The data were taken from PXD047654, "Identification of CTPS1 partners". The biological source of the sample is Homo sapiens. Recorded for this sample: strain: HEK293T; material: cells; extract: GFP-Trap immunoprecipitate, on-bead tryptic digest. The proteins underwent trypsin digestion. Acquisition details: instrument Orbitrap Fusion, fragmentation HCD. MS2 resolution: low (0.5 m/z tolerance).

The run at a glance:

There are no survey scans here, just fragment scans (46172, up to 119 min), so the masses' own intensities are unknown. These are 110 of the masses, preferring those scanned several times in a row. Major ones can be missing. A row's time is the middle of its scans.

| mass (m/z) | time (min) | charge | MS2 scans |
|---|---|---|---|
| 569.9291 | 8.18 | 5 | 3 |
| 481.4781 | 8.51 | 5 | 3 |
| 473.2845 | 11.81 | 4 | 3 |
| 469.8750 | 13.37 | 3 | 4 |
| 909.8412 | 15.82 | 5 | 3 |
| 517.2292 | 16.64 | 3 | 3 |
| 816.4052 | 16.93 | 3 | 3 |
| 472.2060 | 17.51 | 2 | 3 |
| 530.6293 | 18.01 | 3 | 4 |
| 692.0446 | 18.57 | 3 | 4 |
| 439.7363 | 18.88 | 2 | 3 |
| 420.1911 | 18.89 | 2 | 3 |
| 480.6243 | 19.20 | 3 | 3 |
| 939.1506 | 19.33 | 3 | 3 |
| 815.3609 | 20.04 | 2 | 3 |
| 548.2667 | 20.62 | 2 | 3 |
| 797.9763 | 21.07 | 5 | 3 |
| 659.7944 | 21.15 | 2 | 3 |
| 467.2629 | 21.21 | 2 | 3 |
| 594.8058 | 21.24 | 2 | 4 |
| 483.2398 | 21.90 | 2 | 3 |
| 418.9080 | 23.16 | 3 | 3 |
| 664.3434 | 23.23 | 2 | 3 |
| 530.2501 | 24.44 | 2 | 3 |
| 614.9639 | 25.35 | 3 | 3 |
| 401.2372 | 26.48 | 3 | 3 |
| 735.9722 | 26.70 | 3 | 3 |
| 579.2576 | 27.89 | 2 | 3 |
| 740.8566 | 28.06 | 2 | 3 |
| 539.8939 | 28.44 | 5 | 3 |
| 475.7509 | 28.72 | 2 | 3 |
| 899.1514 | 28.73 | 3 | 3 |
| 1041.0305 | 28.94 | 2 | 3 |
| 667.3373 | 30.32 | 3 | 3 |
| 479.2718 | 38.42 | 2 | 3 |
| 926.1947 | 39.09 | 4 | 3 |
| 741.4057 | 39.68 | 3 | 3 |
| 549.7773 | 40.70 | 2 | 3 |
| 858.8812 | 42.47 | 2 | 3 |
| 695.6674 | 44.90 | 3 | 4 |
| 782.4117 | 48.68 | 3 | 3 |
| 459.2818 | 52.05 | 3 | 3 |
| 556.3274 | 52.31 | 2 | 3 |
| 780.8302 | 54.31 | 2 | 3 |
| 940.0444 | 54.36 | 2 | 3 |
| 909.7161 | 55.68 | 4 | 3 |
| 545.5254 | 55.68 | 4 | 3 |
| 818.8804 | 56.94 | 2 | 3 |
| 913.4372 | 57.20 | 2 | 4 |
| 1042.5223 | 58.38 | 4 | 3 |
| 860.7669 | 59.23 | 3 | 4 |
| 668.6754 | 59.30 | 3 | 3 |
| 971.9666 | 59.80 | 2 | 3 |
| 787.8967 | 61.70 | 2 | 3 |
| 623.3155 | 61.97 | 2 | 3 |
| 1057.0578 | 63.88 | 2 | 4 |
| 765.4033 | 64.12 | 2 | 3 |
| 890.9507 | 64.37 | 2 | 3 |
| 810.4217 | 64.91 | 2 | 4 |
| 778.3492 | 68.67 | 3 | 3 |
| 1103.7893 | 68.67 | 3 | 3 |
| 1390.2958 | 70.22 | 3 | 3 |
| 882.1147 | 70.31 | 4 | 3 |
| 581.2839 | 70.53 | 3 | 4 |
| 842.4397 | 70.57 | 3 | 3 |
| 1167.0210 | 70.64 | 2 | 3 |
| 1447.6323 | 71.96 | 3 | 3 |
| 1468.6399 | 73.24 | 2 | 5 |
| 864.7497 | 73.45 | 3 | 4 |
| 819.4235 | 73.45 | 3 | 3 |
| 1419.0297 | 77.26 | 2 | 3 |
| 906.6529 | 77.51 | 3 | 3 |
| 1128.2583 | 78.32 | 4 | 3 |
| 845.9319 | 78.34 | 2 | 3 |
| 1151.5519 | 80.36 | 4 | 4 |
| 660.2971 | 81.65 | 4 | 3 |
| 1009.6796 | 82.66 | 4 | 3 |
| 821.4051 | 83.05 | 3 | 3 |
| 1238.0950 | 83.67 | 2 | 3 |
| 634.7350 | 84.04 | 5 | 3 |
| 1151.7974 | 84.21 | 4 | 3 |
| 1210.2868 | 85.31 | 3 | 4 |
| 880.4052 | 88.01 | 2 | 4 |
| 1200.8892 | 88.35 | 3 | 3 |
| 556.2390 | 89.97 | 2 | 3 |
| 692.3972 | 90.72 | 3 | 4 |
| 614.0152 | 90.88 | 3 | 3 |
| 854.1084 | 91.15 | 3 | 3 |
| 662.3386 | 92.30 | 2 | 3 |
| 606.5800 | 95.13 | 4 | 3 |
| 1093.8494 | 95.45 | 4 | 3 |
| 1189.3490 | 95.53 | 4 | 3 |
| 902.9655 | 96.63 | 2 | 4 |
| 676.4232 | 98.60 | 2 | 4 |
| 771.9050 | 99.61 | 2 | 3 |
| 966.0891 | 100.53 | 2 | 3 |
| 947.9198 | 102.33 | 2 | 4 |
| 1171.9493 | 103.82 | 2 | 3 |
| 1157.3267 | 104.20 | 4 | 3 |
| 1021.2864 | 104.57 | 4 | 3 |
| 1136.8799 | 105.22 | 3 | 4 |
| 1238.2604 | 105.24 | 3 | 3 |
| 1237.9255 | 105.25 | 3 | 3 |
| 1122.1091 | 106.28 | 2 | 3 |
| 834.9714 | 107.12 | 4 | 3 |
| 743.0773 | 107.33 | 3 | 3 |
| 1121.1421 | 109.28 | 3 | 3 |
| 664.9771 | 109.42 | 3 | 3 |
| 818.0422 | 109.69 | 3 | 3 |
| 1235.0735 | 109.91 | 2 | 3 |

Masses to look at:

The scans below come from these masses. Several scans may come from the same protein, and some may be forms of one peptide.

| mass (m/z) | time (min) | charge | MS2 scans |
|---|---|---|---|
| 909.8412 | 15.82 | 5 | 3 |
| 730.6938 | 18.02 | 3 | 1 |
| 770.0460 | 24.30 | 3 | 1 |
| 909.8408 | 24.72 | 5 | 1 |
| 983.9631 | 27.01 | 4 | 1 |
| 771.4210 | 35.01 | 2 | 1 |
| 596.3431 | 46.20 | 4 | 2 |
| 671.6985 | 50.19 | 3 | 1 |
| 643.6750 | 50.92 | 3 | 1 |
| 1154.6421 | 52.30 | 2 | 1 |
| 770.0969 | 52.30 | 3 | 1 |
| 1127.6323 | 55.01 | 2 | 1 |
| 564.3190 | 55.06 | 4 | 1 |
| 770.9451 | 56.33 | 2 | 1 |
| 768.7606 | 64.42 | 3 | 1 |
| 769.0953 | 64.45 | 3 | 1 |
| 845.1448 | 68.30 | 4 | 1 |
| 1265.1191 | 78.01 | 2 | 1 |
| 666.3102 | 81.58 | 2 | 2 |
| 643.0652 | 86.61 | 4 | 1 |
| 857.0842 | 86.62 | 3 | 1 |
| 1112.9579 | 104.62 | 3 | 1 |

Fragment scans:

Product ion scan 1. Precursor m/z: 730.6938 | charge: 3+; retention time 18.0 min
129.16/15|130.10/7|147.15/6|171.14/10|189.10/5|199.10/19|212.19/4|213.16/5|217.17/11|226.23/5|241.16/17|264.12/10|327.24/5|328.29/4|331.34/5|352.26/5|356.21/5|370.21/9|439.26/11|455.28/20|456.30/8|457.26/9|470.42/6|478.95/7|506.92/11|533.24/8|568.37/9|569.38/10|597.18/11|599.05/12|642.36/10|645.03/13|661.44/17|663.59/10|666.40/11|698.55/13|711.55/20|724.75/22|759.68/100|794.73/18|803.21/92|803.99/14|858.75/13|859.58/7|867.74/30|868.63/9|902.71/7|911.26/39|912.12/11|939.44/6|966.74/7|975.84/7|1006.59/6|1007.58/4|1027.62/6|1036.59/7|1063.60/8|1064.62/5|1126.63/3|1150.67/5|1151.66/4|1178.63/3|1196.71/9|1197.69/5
Peak annotations: y13++ = 759.68; y14++ = 803.21; y16++ = 911.26; y15++ = 867.74; parent-H2O+++ = 724.75; y4 = 455.28; y11++ = 661.44; b2 = 241.16; y1-H2O = 129.16; y6 = 698.55; y15-H2O++ = 858.75; y10++ = 597.18; y13+++ = 506.92; b4-H2O = 439.26; y5 = 569.38; b3 = 370.21; b4 = 457.26; b5-H2O = 568.37; y4 M+1 = 456.30; y9 = 1036.59; y17++ = 975.84; y17-H2O++ = 966.74; y8 = 939.44; y1 = 147.15; y8++ = 470.42; b3-H2O = 352.26; a2 = 213.16
Possible identities:
  (pyro)-QEESESPVERPLKENPPNK (0.99)
Source protein: SRSF protein kinase 1 (SRPK1, Q96SB4)

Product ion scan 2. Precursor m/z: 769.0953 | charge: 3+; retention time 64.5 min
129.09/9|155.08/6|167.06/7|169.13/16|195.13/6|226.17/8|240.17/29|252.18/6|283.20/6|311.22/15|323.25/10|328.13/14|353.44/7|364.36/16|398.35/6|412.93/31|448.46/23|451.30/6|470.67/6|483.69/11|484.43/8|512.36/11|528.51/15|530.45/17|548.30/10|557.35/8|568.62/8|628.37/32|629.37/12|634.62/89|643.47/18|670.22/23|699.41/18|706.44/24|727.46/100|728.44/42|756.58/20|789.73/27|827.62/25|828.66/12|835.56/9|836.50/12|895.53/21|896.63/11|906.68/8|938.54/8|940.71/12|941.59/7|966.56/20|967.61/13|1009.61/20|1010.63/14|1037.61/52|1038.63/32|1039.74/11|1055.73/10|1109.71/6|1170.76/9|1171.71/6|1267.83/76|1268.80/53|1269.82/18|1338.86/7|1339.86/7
Peak annotations: b7 = 727.46; y11++ = 634.62; y11 = 1267.83; y11 M+1 = 1268.80; b11 = 1037.61; b7 M+1 = 728.44; b11 M+1 = 1038.63; b6 = 628.37; b8++ = 412.93; y15++ = 789.73; y7 = 827.62; b9++ = 448.46; y12++ = 670.22; b9 = 895.53; b10 = 966.56; y6 = 756.58; a7 = 699.41; y5 = 643.47; y4 = 530.45; b7++ = 364.36; y9++ = 528.51; b10 M+1 = 967.61; y8 = 940.71; y7 M+1 = 828.66; b6 M+1 = 629.37; b9 M+1 = 896.63; y4-H2O = 512.36; y9 = 1055.73; y10 = 1170.76; a1 = 129.09; a10 = 938.54; b5 = 557.35; y8 M+1 = 941.59; y12 = 1338.86; y10 M+1 = 1171.71; b3-NH3 = 398.35
Possible identities:
  REEAAAVPAAAPDDLALLKNLR via the M+1 peak (0.99)
Source protein: Protein LYRIC (MTDH, Q86UE4)

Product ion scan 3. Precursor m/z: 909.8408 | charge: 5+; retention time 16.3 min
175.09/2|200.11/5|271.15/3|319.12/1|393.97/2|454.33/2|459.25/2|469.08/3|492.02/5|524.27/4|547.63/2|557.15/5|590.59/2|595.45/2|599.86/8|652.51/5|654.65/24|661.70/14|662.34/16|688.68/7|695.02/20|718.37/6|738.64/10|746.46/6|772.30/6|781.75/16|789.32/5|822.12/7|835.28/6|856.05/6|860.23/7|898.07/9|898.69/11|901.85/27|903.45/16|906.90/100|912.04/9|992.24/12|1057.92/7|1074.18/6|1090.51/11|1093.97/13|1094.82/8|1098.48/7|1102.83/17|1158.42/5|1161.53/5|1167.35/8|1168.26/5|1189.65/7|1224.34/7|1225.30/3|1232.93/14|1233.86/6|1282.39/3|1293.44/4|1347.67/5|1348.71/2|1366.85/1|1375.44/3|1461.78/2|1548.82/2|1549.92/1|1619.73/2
Peak annotations: y20++ = 1102.83; b20+++ = 781.75; y22++ = 1232.93; y20-NH3++ or y20-H2O++ = 1093.97; b17++ = 992.24; b30+++ = 1090.51; y24+++ = 898.07; y21++ = 1167.35; y22+++ = 822.12; y19++ = 1074.18; a11 = 1347.67; b23++ = 1293.44; y23++ = 1282.39; y3 = 469.08; y1 = 175.09; b6++ = 393.97
Possible identities:
  RPYGRRPQYSNPPVQGEVMEGADNQGAGEQGRPVRQNMYR (0.90)
Source protein: Y-box-binding protein 1 (YBX1, P67809)

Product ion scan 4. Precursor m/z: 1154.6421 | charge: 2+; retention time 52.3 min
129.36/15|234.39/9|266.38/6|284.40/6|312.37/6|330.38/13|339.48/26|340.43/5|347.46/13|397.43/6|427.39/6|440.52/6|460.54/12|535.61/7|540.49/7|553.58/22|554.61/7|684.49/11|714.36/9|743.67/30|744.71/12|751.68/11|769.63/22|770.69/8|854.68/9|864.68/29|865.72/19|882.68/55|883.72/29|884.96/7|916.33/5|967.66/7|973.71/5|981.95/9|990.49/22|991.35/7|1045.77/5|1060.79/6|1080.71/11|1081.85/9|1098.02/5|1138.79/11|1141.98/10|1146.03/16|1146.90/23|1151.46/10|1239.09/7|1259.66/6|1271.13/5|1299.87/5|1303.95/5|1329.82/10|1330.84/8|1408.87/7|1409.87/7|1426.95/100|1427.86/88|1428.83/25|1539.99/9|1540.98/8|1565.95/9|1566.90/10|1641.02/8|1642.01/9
Peak annotations: y14 = 1426.95; y14 M+1 = 1427.86; b8 = 882.68; y7 = 743.67; b8 M+1 = 883.72; b8-H2O = 864.68; y19++ = 990.49; b7 = 769.63; parent-H2O++ = 1146.03; y1-H2O = 129.36; b3 or y3-NH3 = 330.38; y3 = 347.46; y4 = 460.54; y7 M+1 = 744.71; b7-H2O = 751.68; y13 = 1329.82; b15 M+1 = 1566.90; b15 = 1565.95; a8 or y8-H2O = 854.68; y2 = 234.39; y14++ = 714.36; y16 M+1 = 1642.01; y15 = 1539.99; b7 M+1 = 770.69; y15 M+1 = 1540.98; y16 = 1641.02; y13 M+1 = 1330.84; b5 = 540.49; b4 = 427.39; y10 = 1060.79; b3-H2O = 312.37; y9 = 973.71; y21++ = 1098.02
Possible identities:
  NSQPIKTLPPATSTEPSVILSK (0.99)
Source protein: Protein LYRIC (MTDH, Q86UE4)

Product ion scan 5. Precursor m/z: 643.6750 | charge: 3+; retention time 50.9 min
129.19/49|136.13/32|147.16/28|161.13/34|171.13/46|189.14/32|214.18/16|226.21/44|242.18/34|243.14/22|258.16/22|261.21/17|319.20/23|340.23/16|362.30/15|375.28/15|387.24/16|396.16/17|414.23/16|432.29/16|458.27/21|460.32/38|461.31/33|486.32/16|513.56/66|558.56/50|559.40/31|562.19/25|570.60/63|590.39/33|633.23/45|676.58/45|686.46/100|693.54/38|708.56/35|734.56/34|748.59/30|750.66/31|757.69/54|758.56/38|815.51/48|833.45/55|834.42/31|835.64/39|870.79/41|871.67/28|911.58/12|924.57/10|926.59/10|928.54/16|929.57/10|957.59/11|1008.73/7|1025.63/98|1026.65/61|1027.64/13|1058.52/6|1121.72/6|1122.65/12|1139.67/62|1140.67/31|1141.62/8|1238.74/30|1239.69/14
Peak annotations: y6 = 686.46; y9 = 1025.63; y9++ = 513.56; y10++ = 570.60; y10 = 1139.67; y9 M+1 = 1026.65; y1-H2O = 129.19; y7 = 815.51; b2-H2O = 171.13; y12++ = 676.58; y16++ = 870.79; y15++ = 835.64; a2 = 161.13; b3-H2O = 242.18; b2 = 189.14; y10 M+1 = 1140.67; y11 = 1238.74; y1 = 147.16; y2-H2O = 258.16; y8 = 928.54; b5-NH3 = 414.23; y11 M+1 = 1239.69; y10-NH3 = 1122.65; y8-NH3 = 911.58; y8 M+1 = 929.57; y9-NH3 = 1008.73; y10-H2O = 1121.72
Possible identities:
  STAGNFLVNPLEPKNAEK (0.99)
Source protein: SRSF protein kinase 1 (SRPK1, Q96SB4)

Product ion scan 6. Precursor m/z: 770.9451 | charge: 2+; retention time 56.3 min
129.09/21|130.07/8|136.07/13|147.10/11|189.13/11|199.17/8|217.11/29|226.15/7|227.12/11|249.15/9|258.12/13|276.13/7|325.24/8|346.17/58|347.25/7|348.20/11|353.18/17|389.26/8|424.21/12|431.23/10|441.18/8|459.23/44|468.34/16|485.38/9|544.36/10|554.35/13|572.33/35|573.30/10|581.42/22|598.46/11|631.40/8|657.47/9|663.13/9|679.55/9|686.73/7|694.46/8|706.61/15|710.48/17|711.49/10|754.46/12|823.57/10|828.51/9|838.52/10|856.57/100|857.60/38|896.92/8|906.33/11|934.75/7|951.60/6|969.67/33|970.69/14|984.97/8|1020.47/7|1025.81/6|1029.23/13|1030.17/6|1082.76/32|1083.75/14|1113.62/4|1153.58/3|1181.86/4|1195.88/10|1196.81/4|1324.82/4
Peak annotations: y7 = 856.57; b3 = 346.17; b4 = 459.23; y7 M+1 = 857.60; b5 = 572.33; y8 = 969.67; y9 = 1082.76; b2 = 217.11; y1-H2O = 129.09; y8 M+1 = 970.69; y9 M+1 = 1083.75; y2-H2O = 258.12; b5-H2O = 554.35; a7 = 754.46; y1 = 147.10; a2 = 189.13; y10++ = 598.46; a5 = 544.36; a4 = 431.23; y7-H2O = 838.52; b5 M+1 = 573.30; y10 = 1195.88; y4-NH3 or y8++ = 485.38; y11++ = 663.13; b4-H2O = 441.18; b2-H2O = 199.17; y3 = 389.26; y5 = 631.40; y2 = 276.13; y8-H2O = 951.60; y11 = 1324.82; y10 M+1 = 1196.81
Possible identities:
  SEEILIPKEIIEK (0.99)
Source protein: Zinc finger CCCH domain-containing protein 7A (ZC3H7A, Q8IWR0)

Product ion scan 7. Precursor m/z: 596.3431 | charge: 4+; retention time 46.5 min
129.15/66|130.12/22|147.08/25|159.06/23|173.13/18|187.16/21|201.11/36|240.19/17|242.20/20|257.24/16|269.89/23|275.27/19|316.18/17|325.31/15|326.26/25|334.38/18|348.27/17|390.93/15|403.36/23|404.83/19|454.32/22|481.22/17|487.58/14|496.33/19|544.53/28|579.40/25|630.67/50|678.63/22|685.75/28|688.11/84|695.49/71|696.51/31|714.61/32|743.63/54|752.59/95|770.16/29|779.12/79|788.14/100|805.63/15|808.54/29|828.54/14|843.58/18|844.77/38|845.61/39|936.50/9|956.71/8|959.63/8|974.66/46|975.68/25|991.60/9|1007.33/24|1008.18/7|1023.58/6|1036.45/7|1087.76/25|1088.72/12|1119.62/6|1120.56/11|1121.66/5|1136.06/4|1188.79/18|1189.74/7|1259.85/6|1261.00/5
Peak annotations: y14++ = 788.14; y13++ = 752.59; y12++ = 688.11; y14-H2O++ = 779.12; b6 = 695.49; y1-H2O = 129.15; y13-H2O++ = 743.63; y11++ = 630.67; y8 = 974.66; y7 = 845.61; y15++ = 844.77; y19+++ = 714.61; b6 M+1 = 696.51; b7 = 808.54; y9++ = 544.53; y9 = 1087.76; y1 = 147.08; y8 M+1 = 975.68; y18++ = 1007.33; y3 = 403.36; b2 = 242.20; y2 = 275.27; b7++ = 404.83; y10 = 1188.79; b6++ = 348.27; y2-H2O = 257.24; y7-NH3 = 828.54; y9 M+1 = 1088.72; b9-NH3 = 991.60; y8-H2O = 956.71; y10 M+1 = 1189.74; y11 = 1259.85; y11 M+1 = 1261.00
Possible identities:
  LQKPVEIAEDATLEETLVKKK (0.99)
Source protein: PIN2/TERF1-interacting telomerase inhibitor 1 (PINX1, Q96BK5)

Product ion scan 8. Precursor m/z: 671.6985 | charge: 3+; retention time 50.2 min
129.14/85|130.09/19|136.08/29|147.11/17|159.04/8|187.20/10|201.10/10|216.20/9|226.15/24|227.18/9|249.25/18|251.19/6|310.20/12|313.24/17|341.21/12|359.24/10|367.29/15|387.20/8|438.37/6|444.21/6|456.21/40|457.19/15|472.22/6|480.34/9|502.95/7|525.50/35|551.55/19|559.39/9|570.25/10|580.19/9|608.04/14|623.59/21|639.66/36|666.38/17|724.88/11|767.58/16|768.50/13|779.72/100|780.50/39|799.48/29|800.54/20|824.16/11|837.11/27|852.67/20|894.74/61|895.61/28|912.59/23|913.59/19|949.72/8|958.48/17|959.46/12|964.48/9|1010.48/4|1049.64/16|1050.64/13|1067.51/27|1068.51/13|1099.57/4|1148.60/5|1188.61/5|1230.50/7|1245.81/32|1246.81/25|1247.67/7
Peak annotations: y14++ = 779.72; y1-H2O = 129.14; y16++ = 894.74; b4 = 456.21; y17+++ = 639.66; y9++ = 525.50; y11 = 1245.81; Imm-Y = 136.08; y7 = 799.48; y15++ = 837.11; y11 M+1 = 1246.81; b2 = 226.15; y8 = 912.59; y11++ = 623.59; b16++ = 852.67; b10++ = 551.55; y1 = 147.11; y17++ = 958.48; a3 = 313.24; y9 = 1049.64; b14++ = 767.58; b4 M+1 = 457.19; y3 = 367.29; b11++ = 608.04; y9 M+1 = 1050.64; b3 = 341.21; y2 = 310.20; b15++ = 824.16; b9 = 964.48; y4 = 480.34; y17-H2O++ = 949.72; b4-H2O = 438.37; y10 = 1148.60
Possible identities:
  PKDDPSKPVHLTAFLGYK (0.99)
Source protein: Large ribosomal subunit protein uL3 (RPL3, P39023)

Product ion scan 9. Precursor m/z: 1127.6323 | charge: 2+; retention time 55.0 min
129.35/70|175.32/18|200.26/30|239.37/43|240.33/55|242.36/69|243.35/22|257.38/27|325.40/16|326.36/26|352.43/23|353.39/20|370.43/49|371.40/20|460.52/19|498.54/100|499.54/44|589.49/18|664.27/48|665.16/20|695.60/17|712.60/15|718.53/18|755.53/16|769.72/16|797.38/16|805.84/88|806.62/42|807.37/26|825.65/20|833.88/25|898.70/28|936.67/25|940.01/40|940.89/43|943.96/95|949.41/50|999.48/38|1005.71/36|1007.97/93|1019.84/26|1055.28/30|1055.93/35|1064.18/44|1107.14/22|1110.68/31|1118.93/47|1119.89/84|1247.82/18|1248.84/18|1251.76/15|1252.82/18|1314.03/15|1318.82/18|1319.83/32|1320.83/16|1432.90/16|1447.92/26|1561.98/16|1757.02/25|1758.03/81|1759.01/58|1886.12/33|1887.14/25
Peak annotations: b4 = 498.54; b9 = 1007.97; y1-H2O = 129.35; b2 = 242.36; b3 = 370.43; parent-H2O++ = 1118.93; b4 M+1 = 499.54; b15++ = 833.88; y16 = 1757.02; b8 = 936.67; b3-H2O = 352.43; y4 = 460.52; y12 = 1318.82; y11 = 1247.82; y5 = 589.49; y11 M+1 = 1248.84; y6 = 718.53; b11 = 1251.76; b13++ = 712.60
Possible identities:
  KLQKPVEIAEDATLEETLVK (0.99)
Source protein: PIN2/TERF1-interacting telomerase inhibitor 1 (PINX1, Q96BK5)

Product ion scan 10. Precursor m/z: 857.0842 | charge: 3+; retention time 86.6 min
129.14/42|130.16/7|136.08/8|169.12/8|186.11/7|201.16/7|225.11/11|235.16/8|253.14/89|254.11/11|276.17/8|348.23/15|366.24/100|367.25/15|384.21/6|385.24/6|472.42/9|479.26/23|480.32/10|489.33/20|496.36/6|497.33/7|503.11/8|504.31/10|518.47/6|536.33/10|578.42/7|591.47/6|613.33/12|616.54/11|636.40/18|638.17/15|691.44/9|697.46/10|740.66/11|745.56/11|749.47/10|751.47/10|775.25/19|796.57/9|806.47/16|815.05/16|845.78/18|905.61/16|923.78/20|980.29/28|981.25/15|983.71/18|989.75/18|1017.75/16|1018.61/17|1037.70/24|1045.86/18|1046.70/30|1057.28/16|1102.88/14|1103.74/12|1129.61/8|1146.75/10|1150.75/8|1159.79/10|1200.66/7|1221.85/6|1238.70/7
Peak annotations: b3 = 366.24; b2 = 253.14; b4 = 479.26; y4 = 489.33; y8 = 983.71; y5 = 636.40; y17++ = 1017.75; y10++ = 638.17; b3 M+1 = 367.25; b3-H2O = 348.23; y19++ = 1102.88; a2 = 225.11; b5 = 536.33; y9 = 1146.75; b4 M+1 = 480.32; y6 = 749.47; y9-NH3 = 1129.61; Imm-Y = 136.08; b2-H2O = 235.16; b11 = 1238.70; b5-H2O = 518.47
Possible identities:
  DHLIGPNDNDFGKYSFLFKDLN (0.99)
Source protein: Zinc finger CCCH domain-containing protein 7A (ZC3H7A, Q8IWR0)

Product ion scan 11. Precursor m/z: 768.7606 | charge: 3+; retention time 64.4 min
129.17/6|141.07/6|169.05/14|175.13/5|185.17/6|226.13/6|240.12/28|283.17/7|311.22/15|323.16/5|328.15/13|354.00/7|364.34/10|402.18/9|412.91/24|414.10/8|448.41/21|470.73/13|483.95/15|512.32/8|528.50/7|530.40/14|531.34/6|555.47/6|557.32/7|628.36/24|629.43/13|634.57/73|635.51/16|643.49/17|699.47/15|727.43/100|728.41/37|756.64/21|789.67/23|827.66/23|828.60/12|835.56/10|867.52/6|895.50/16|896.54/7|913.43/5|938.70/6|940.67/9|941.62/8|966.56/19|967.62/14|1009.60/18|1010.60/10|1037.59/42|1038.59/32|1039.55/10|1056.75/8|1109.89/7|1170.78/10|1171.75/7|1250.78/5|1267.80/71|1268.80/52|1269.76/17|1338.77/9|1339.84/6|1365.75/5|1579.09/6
Peak annotations: b7 = 727.43; y11++ = 634.57; y11 = 1267.80; y11 M+1 = 1268.80; b11 = 1037.59; b7 M+1 = 728.41; b11 M+1 = 1038.59; b8++ = 412.91; b6 = 628.36; y15++ = 789.67; y7 = 827.66; b9++ = 448.41; y6 = 756.64; b10 = 966.56; y5 = 643.49; b9 = 895.50; b10++ = 483.95; a7 = 699.47; b10 M+1 = 967.62; y4 = 530.40; y13+++ or y8++ = 470.73; y7 M+1 = 828.60; b7++ = 364.34; y10 = 1170.78; y8 = 940.67; y12 = 1338.77; y3 = 402.18; y4-H2O = 512.32; b21-H2O++ = 1056.75; b9 M+1 = 896.54; y9++ = 528.50; b5 = 557.32; y10 M+1 = 1171.75; a9 = 867.52; y12 M+1 = 1339.84; y4 M+1 = 531.34; a1 = 129.17; y1 = 175.13; y11-NH3 = 1250.78
Possible identities:
  REEAAAVPAAAPDDLALLKNLR (0.99)
Source protein: Protein LYRIC (MTDH, Q86UE4)

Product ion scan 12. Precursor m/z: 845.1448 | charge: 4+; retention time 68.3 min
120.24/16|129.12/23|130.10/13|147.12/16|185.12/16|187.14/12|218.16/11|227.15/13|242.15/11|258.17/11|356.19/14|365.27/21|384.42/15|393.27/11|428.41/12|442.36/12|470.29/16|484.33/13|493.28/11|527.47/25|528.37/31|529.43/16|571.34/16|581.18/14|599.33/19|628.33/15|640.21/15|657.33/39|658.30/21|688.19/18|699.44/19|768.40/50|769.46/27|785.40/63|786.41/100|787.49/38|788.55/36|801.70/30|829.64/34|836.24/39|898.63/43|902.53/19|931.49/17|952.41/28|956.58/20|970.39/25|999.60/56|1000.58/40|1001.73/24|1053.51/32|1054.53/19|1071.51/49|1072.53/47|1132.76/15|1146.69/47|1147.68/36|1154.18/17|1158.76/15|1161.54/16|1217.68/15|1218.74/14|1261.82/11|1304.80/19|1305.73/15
Peak annotations: b8 = 786.41; y6 = 785.40; y8 = 999.60; b8-H2O or y6-NH3 = 768.40; b11 = 1071.51; y9 = 1146.69; y7 = 898.63; y8 M+1 = 1000.58; y5 = 657.33; b8 M+1 = 787.49; y9 M+1 = 1147.68; b11-H2O = 1053.51; y4 = 528.37; b10-H2O = 952.41; b10 = 970.39; y1-H2O = 129.12; y3 = 365.27; y5 M+1 = 658.30; b7 = 699.44; y11 = 1304.80; y20++ = 1154.18; y1 = 147.12; Imm-F = 120.24; y11 M+1 = 1305.73; y10 = 1217.68; b6 = 628.33; y10 M+1 = 1218.74; b9++ = 442.36; y2 = 218.16; y6++ = 393.27
Possible identities:
  KTPEGDASPSTPEENETTTTSAFTIQEYFAK (0.99)
Source protein: PIN2/TERF1-interacting telomerase inhibitor 1 (PINX1, Q96BK5)

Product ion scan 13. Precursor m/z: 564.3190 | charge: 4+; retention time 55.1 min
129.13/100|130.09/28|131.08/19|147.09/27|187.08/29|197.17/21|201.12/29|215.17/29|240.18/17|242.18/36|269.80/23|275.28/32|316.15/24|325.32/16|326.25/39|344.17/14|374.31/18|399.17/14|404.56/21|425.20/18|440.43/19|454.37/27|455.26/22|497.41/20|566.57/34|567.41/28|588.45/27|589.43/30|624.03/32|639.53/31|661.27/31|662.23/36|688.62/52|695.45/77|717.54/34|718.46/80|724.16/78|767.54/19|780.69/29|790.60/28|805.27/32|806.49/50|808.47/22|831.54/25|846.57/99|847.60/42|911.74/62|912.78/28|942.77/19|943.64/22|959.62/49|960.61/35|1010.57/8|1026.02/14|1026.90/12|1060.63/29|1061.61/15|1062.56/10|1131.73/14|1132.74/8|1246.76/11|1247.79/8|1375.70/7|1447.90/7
Against scan 7, this peptide measures about 128.10 Da lighter. Shared peaks include that scan's b2, b6, b7, y1 and y2. Shifted by that mass: scan 7's y7 to 717.54 (y6 here), y8 to 846.57 (y7 here), y9 to 959.62 (y8 here), y10 to 1060.63 (y9 here), y11 to 1131.73 (y10 here).
Peak annotations: y1-H2O = 129.13; y7 = 846.57; y13++ = 724.16; b6 = 695.45; y12++ = 688.62; y8 = 959.62; y7 M+1 = 847.60; b2 = 242.18; y8 M+1 = 960.61; y10++ = 566.57; y6 = 717.54; y2 = 275.28; y11++ = 624.03; b12-H2O++ = 639.53; y14++ = 780.69; y9 = 1060.63; b7-H2O = 790.60; y1 = 147.09; y5 = 588.45; b7 = 808.47; b8++ = 440.43; y3 = 374.31; y9 M+1 = 1061.61; y10 = 1131.73; y11 = 1246.76; y10 M+1 = 1132.74; y11 M+1 = 1247.79; y12 = 1375.70
Possible identities:
  LQKPVEIAEDATLEETLVKK (0.99)
Source protein: PIN2/TERF1-interacting telomerase inhibitor 1 (PINX1, Q96BK5)

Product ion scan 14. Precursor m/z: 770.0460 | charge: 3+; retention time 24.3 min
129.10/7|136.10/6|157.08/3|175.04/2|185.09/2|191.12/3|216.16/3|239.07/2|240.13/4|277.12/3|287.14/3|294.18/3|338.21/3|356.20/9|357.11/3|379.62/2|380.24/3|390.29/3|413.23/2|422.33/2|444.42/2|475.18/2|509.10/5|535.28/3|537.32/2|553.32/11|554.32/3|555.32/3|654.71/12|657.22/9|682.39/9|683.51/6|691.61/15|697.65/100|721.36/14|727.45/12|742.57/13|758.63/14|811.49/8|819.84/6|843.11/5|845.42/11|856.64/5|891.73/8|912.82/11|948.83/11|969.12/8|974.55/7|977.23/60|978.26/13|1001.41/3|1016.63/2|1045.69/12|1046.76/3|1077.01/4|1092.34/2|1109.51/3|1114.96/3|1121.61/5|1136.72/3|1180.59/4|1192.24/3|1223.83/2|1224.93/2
Peak annotations: y17+++ = 697.65; y16++ = 977.23; y17-H2O+++ = 691.61; y18+++ = 721.36; y6 = 758.63; y17++ = 1045.69; b7 = 727.45; y15++ = 948.83; b3 = 356.20; y14++ = 891.73; a2 = 191.12; b3 M+1 = 357.11; b3-H2O = 338.21; b4 = 413.23; y8 = 1016.63
Possible identities:
  FAHGNAELHEWEERRDALK (0.99)
Source protein: Zinc finger CCCH domain-containing protein 7A (ZC3H7A, Q8IWR0)

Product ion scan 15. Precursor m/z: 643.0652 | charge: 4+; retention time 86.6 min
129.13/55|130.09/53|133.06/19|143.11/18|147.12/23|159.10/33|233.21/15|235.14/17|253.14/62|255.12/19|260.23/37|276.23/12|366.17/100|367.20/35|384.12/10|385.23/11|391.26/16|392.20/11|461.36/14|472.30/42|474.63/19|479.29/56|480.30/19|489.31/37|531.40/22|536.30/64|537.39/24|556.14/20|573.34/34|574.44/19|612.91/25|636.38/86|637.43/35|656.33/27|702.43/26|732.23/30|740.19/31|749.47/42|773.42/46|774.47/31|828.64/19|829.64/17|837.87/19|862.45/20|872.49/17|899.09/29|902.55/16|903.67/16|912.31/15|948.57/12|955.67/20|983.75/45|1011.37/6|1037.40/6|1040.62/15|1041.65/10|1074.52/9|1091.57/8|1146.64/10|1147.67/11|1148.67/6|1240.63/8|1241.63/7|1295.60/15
Same neutral mass as scan 10, in a different charge state and at about the same time. The peaks in common include that scan's b3, b4, b5, y4, y5, y6, y8 and y9.
Peak annotations: b3 = 366.17; y5 = 636.38; b5 = 536.30; b2 = 253.14; b4 = 479.29; y20+++ = 773.42; y8 = 983.75; y6 = 749.47; y4-NH3 = 472.30; y4 = 489.31; b3 M+1 = 367.20; y5 M+1 = 637.43; y12++ = 740.19; b5 M+1 = 537.39; b8 = 862.45; y1 = 133.06; b15++ = 837.87; b4 M+1 = 480.30; b15-H2O++ = 828.64; b2-H2O = 235.14; b12 = 1295.60; y15++ = 912.31; b4-H2O = 461.36; y9 = 1146.64; b10-NH3 = 1074.52; b10 = 1091.57
Possible identities:
  DHLIGPNDNDFGKYSFLFKDLN (0.99)
Source protein: Zinc finger CCCH domain-containing protein 7A (ZC3H7A, Q8IWR0)

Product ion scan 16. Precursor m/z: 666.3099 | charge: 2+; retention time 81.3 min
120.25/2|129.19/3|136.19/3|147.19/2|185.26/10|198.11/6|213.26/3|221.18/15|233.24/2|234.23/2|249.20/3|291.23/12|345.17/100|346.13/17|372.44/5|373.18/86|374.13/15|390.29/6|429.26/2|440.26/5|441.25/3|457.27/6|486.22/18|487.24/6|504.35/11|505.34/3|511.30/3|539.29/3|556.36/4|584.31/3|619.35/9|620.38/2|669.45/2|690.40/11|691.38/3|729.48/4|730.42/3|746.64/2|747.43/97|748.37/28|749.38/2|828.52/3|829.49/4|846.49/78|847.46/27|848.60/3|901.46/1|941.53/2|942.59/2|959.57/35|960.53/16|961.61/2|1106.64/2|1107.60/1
Peak annotations: no ion series assigned
Possible identities: no reliable match

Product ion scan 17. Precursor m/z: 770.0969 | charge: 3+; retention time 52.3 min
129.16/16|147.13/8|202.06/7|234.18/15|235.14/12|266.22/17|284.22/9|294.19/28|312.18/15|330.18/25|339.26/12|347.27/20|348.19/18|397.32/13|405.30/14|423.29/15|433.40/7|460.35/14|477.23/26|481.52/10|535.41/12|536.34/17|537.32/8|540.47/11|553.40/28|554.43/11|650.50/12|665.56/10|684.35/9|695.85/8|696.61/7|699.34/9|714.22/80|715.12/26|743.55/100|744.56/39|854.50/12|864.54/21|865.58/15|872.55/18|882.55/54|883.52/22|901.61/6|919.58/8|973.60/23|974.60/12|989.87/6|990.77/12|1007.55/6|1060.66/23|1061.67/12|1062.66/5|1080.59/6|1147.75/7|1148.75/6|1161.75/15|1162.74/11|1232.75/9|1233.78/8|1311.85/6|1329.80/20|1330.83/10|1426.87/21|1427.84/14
The same neutral mass as scan 4, in a different charge state and at about the same time. The peaks in common include that scan's y3, y4, y7, y9, y10, y13, y14 and y14++.
Peak annotations: y7 = 743.55; y14++ = 714.22; b8 = 882.55; y7 M+1 = 744.56; b3 = 330.18; y9 = 973.60; y10 = 1060.66; b8 M+1 = 883.52; y14 = 1426.87; b8-H2O = 864.54; y13 = 1329.80; y3 = 347.27; y8 = 872.55; y1-H2O = 129.16; y2 = 234.18; b3-H2O = 312.18; y11 = 1161.75; y14 M+1 = 1427.84; y4 = 460.35; y10 M+1 = 1061.67; y8-H2O = 854.50; y9 M+1 = 974.60; b6-H2O = 650.50; b5 = 540.47; y11 M+1 = 1162.74; y13 M+1 = 1330.83; y13++ = 665.56; y12 = 1232.75; y1 = 147.13; y12 M+1 = 1233.78; b2 = 202.06; b11 = 1147.75; y13-H2O = 1311.85; b11 M+1 = 1148.75
Possible identities:
  NSQPIKTLPPATSTEPSVILSK (0.99)
Source protein: Protein LYRIC (MTDH, Q86UE4)

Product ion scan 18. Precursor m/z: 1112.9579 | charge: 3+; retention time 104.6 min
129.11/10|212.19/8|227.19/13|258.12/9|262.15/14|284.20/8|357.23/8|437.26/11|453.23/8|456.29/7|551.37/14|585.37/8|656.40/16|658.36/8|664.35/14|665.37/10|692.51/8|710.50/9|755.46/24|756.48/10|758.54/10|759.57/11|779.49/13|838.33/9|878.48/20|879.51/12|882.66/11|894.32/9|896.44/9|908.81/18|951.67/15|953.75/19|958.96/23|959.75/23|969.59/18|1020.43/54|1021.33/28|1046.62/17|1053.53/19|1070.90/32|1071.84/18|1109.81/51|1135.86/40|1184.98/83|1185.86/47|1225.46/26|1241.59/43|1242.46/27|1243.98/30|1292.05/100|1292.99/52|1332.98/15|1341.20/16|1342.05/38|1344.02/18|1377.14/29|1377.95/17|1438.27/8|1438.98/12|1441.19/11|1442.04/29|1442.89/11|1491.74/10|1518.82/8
Peak annotations: y24++ = 1292.05; y22++ = 1184.98; y19++ = 1020.43; y23++ = 1241.59; y20++ = 1070.90; y26++ = 1377.14; b7 = 755.46; b9 = 969.59; b6 = 656.40; y25++ = 1341.20; y27++ = 1441.19; b7 M+1 = 756.48; y14++ = 758.54; b2 = 258.12; b8-H2O = 838.33; b5 = 585.37; b3 = 357.23; b4 = 456.29
Possible identities:
  KEVVEAVTIVETPPMVVVGIVGYVETPRGLR (0.90)
Source protein: Large ribosomal subunit protein uL3 (RPL3, P39023)

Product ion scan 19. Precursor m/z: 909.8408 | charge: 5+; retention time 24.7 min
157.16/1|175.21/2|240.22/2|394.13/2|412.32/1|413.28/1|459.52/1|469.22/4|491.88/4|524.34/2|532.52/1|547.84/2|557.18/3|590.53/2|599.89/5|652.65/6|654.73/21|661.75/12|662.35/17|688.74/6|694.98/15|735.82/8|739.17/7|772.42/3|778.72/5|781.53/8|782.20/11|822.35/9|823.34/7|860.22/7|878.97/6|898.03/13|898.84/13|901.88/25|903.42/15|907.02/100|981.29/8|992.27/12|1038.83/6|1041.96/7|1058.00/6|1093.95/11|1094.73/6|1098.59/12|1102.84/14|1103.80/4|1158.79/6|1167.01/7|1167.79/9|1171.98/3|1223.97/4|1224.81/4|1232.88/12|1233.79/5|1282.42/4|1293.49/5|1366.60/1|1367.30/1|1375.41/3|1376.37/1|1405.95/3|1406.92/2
The same precursor as scan 3, but 8 min later. The peaks in common include scan 3's b17++, y3, y20++, y21++, y22++, y22+++ and y23++.
Peak annotations: y20++ = 1102.84; y22++ = 1232.88; b17++ = 992.27; y20-H2O++ or y20-NH3++ = 1093.95; y22+++ = 822.35; y21++ = 1167.01; y15++ = 860.22; y23++ = 1282.42; y3 = 469.22
Possible identities:
  RPYGRRPQYSNPPVQGEVMEGADNQGAGEQGRPVRQNMYR (0.90)
Source protein: Y-box-binding protein 1 (YBX1, P67809)

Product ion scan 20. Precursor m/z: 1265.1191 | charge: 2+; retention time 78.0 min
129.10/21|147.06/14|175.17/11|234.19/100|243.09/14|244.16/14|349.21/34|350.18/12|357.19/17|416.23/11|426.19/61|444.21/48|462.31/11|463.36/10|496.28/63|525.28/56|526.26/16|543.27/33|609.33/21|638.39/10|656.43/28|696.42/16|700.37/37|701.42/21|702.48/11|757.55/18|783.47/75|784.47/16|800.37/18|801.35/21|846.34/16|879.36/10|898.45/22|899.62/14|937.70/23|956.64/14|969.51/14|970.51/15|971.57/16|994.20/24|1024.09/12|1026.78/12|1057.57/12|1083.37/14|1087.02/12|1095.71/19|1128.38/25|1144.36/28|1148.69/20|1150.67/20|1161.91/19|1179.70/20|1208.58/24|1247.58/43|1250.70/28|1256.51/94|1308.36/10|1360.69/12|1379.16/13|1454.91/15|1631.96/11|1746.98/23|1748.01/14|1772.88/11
Peak annotations: y2 = 234.19; parent-H2O++ = 1256.51; y7 = 783.47; y4 = 496.28; b4-H2O = 426.19; b5-H2O = 525.28; b4 = 444.21; y3 = 349.21; b5 = 543.27; y22++ = 1144.36; b6 = 656.43; y19++ = 994.20; y23++ = 1208.58; y18++ = 937.70; b17 = 1746.98; y8 = 898.45; y1-H2O = 129.10; y5 = 609.33; b22++ = 1148.69; b7 = 757.55; b3 = 357.19; y6 = 696.42; y7 M+1 = 784.47; b2 = 243.09; y9 = 969.51; y8 M+1 = 899.62; b17 M+1 = 1748.01; y1 = 147.06; y21++ = 1087.02; y3 M+1 = 350.18; b13 = 1360.69; y17 = 1772.88; a4 = 416.23; b16 = 1631.96; b6-H2O = 638.39
Possible identities:
  (ac)-AENSVLTSTTGRTSLADSSIFDSK (0.99)
Source protein: Protein ECT2 (ECT2, Q9H8V3)

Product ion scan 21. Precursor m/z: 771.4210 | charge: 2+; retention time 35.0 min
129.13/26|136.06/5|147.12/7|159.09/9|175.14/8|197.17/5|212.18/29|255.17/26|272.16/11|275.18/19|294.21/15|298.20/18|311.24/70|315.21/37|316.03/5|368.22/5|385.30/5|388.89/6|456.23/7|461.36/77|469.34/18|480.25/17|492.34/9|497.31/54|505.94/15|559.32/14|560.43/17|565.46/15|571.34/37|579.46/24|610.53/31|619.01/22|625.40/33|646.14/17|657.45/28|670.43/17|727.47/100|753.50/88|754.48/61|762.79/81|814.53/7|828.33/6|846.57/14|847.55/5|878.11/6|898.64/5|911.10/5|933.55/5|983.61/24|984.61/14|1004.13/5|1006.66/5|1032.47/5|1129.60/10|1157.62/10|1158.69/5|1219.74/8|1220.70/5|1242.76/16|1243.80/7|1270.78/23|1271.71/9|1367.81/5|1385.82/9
Peak annotations: b7 = 753.50; parent-H2O++ = 762.79; y5-H2O = 571.34; y2-NH3 = 255.17; b11++ = 579.46; y9 = 983.61; b12 = 1270.78; y11++ = 619.01; a12 = 1242.76; b10++ = 505.94; y9 M+1 = 984.61; y8 = 846.57; b5 = 559.32; y2 = 272.16; b11 = 1157.62; a11 = 1129.60; b12 M+1 = 1271.71; y9++ = 492.34; y11-NH3 = 1219.74; y1 = 175.14; y8 M+1 = 847.55; y11-NH3 M+1 = 1220.70; b13 = 1367.81; b11 M+1 = 1158.69; y3-NH3 = 368.22
Possible identities:
  FSAPRHGSLGFLPR (0.99)
Source protein: Large ribosomal subunit protein uL3 (RPL3, P39023)

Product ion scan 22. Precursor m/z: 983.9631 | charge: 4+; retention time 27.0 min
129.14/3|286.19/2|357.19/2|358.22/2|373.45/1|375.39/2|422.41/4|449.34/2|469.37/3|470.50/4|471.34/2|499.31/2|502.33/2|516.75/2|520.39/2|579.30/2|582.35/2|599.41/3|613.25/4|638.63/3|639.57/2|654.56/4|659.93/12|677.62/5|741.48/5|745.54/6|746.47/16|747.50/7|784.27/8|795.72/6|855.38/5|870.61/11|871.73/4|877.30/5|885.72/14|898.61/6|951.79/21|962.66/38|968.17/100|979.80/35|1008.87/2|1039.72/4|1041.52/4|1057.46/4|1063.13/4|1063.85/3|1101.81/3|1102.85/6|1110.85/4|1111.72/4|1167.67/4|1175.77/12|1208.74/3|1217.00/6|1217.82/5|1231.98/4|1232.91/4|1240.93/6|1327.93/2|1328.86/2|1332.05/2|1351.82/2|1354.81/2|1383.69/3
Peak annotations: b27+++ = 951.79; b6 = 746.47; b16++ = 885.72; y17+++ = 659.93; b6 M+1 = 747.50; b9 = 1039.72; b7++ = 422.41; y20++ = 1110.85; b10 = 1167.67; a1 = 129.14; y4 = 599.41; y24++ = 1354.81
Possible identities:
  RPQYSNPPVQGEVMEGADNQGAGEQGRPVRQNM(ox)YR via the M+1 peak (0.50)
  RPQYSNPPVQGEVMEGADNQGAGEQGRPVRQ(deam)NM(ox)YR (0.05)
  RPQYSNPPVQGEVMEGADN(deam)QGAGEQGRPVRQNM(ox)YR (0.05)
  RPQYSNPPVQGEVMEGADNQGAGEQ(deam)GRPVRQNM(ox)YR (0.05)
Source protein: Y-box-binding protein 1 (YBX1, P67809), if the peptide is right

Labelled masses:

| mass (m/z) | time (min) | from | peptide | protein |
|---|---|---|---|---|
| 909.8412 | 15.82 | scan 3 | RPYGRRPQYSNPPVQGEVMEGADNQGAGEQGRPVRQNMYR | YBX1 |
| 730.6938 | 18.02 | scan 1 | (pyro)-QEESESPVERPLKENPPNK | SRPK1 |
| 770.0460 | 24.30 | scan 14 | FAHGNAELHEWEERRDALK | ZC3H7A |
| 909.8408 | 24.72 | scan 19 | RPYGRRPQYSNPPVQGEVMEGADNQGAGEQGRPVRQNMYR | YBX1 |
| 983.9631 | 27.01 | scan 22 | RPQYSNPPVQGEVMEGADNQGAGEQGRPVRQNM(ox)YR via the M+1 peak (only a guess) | YBX1, if the peptide is right |
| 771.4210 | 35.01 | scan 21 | FSAPRHGSLGFLPR | RPL3 |
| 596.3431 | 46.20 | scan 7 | LQKPVEIAEDATLEETLVKKK | PINX1 |
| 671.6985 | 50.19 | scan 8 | PKDDPSKPVHLTAFLGYK | RPL3 |
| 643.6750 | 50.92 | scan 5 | STAGNFLVNPLEPKNAEK | SRPK1 |
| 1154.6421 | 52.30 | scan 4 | NSQPIKTLPPATSTEPSVILSK | MTDH |
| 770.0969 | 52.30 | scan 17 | NSQPIKTLPPATSTEPSVILSK | MTDH |
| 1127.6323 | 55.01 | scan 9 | KLQKPVEIAEDATLEETLVK | PINX1 |
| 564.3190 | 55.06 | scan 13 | LQKPVEIAEDATLEETLVKK | PINX1 |
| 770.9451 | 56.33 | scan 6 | SEEILIPKEIIEK | ZC3H7A |
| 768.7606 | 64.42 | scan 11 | REEAAAVPAAAPDDLALLKNLR | MTDH |
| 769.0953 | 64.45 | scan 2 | REEAAAVPAAAPDDLALLKNLR via the M+1 peak | MTDH |
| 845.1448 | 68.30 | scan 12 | KTPEGDASPSTPEENETTTTSAFTIQEYFAK | PINX1 |
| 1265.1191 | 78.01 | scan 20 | (ac)-AENSVLTSTTGRTSLADSSIFDSK | ECT2 |
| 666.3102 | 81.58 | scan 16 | unknown | - |
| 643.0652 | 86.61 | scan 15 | DHLIGPNDNDFGKYSFLFKDLN | ZC3H7A |
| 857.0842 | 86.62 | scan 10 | DHLIGPNDNDFGKYSFLFKDLN | ZC3H7A |
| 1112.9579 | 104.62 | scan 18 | KEVVEAVTIVETPPMVVVGIVGYVETPRGLR | RPL3 |

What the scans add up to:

- Scans 1 and 5: 2 peptides of SRSF protein kinase 1 (SRPK1, Q96SB4). These scans cover residues 306-324 and 473-490 of its 655 residues.
- Scans 2, 4, 11 and 17: 2 peptides of Protein LYRIC (MTDH, Q86UE4). These scans cover residues 89-110 and 505-526 of its 582 residues.
- Scans 6, 10, 14 and 15: 3 peptides of Zinc finger CCCH domain-containing protein 7A (ZC3H7A, Q8IWR0). These scans cover residues 78-90, 923-941 and 950-971 of its 971 residues.
- Scans 7, 9, 12 and 13: 4 peptides of PIN2/TERF1-interacting telomerase inhibitor 1 (PINX1, Q96BK5). These scans cover residues 154-184 and 301-322 of its 328 residues.
- Scans 8, 18 and 21: 3 peptides of Large ribosomal subunit protein uL3 (RPL3, P39023). These scans cover residues 6-19, 33-50 and 70-100 of its 403 residues.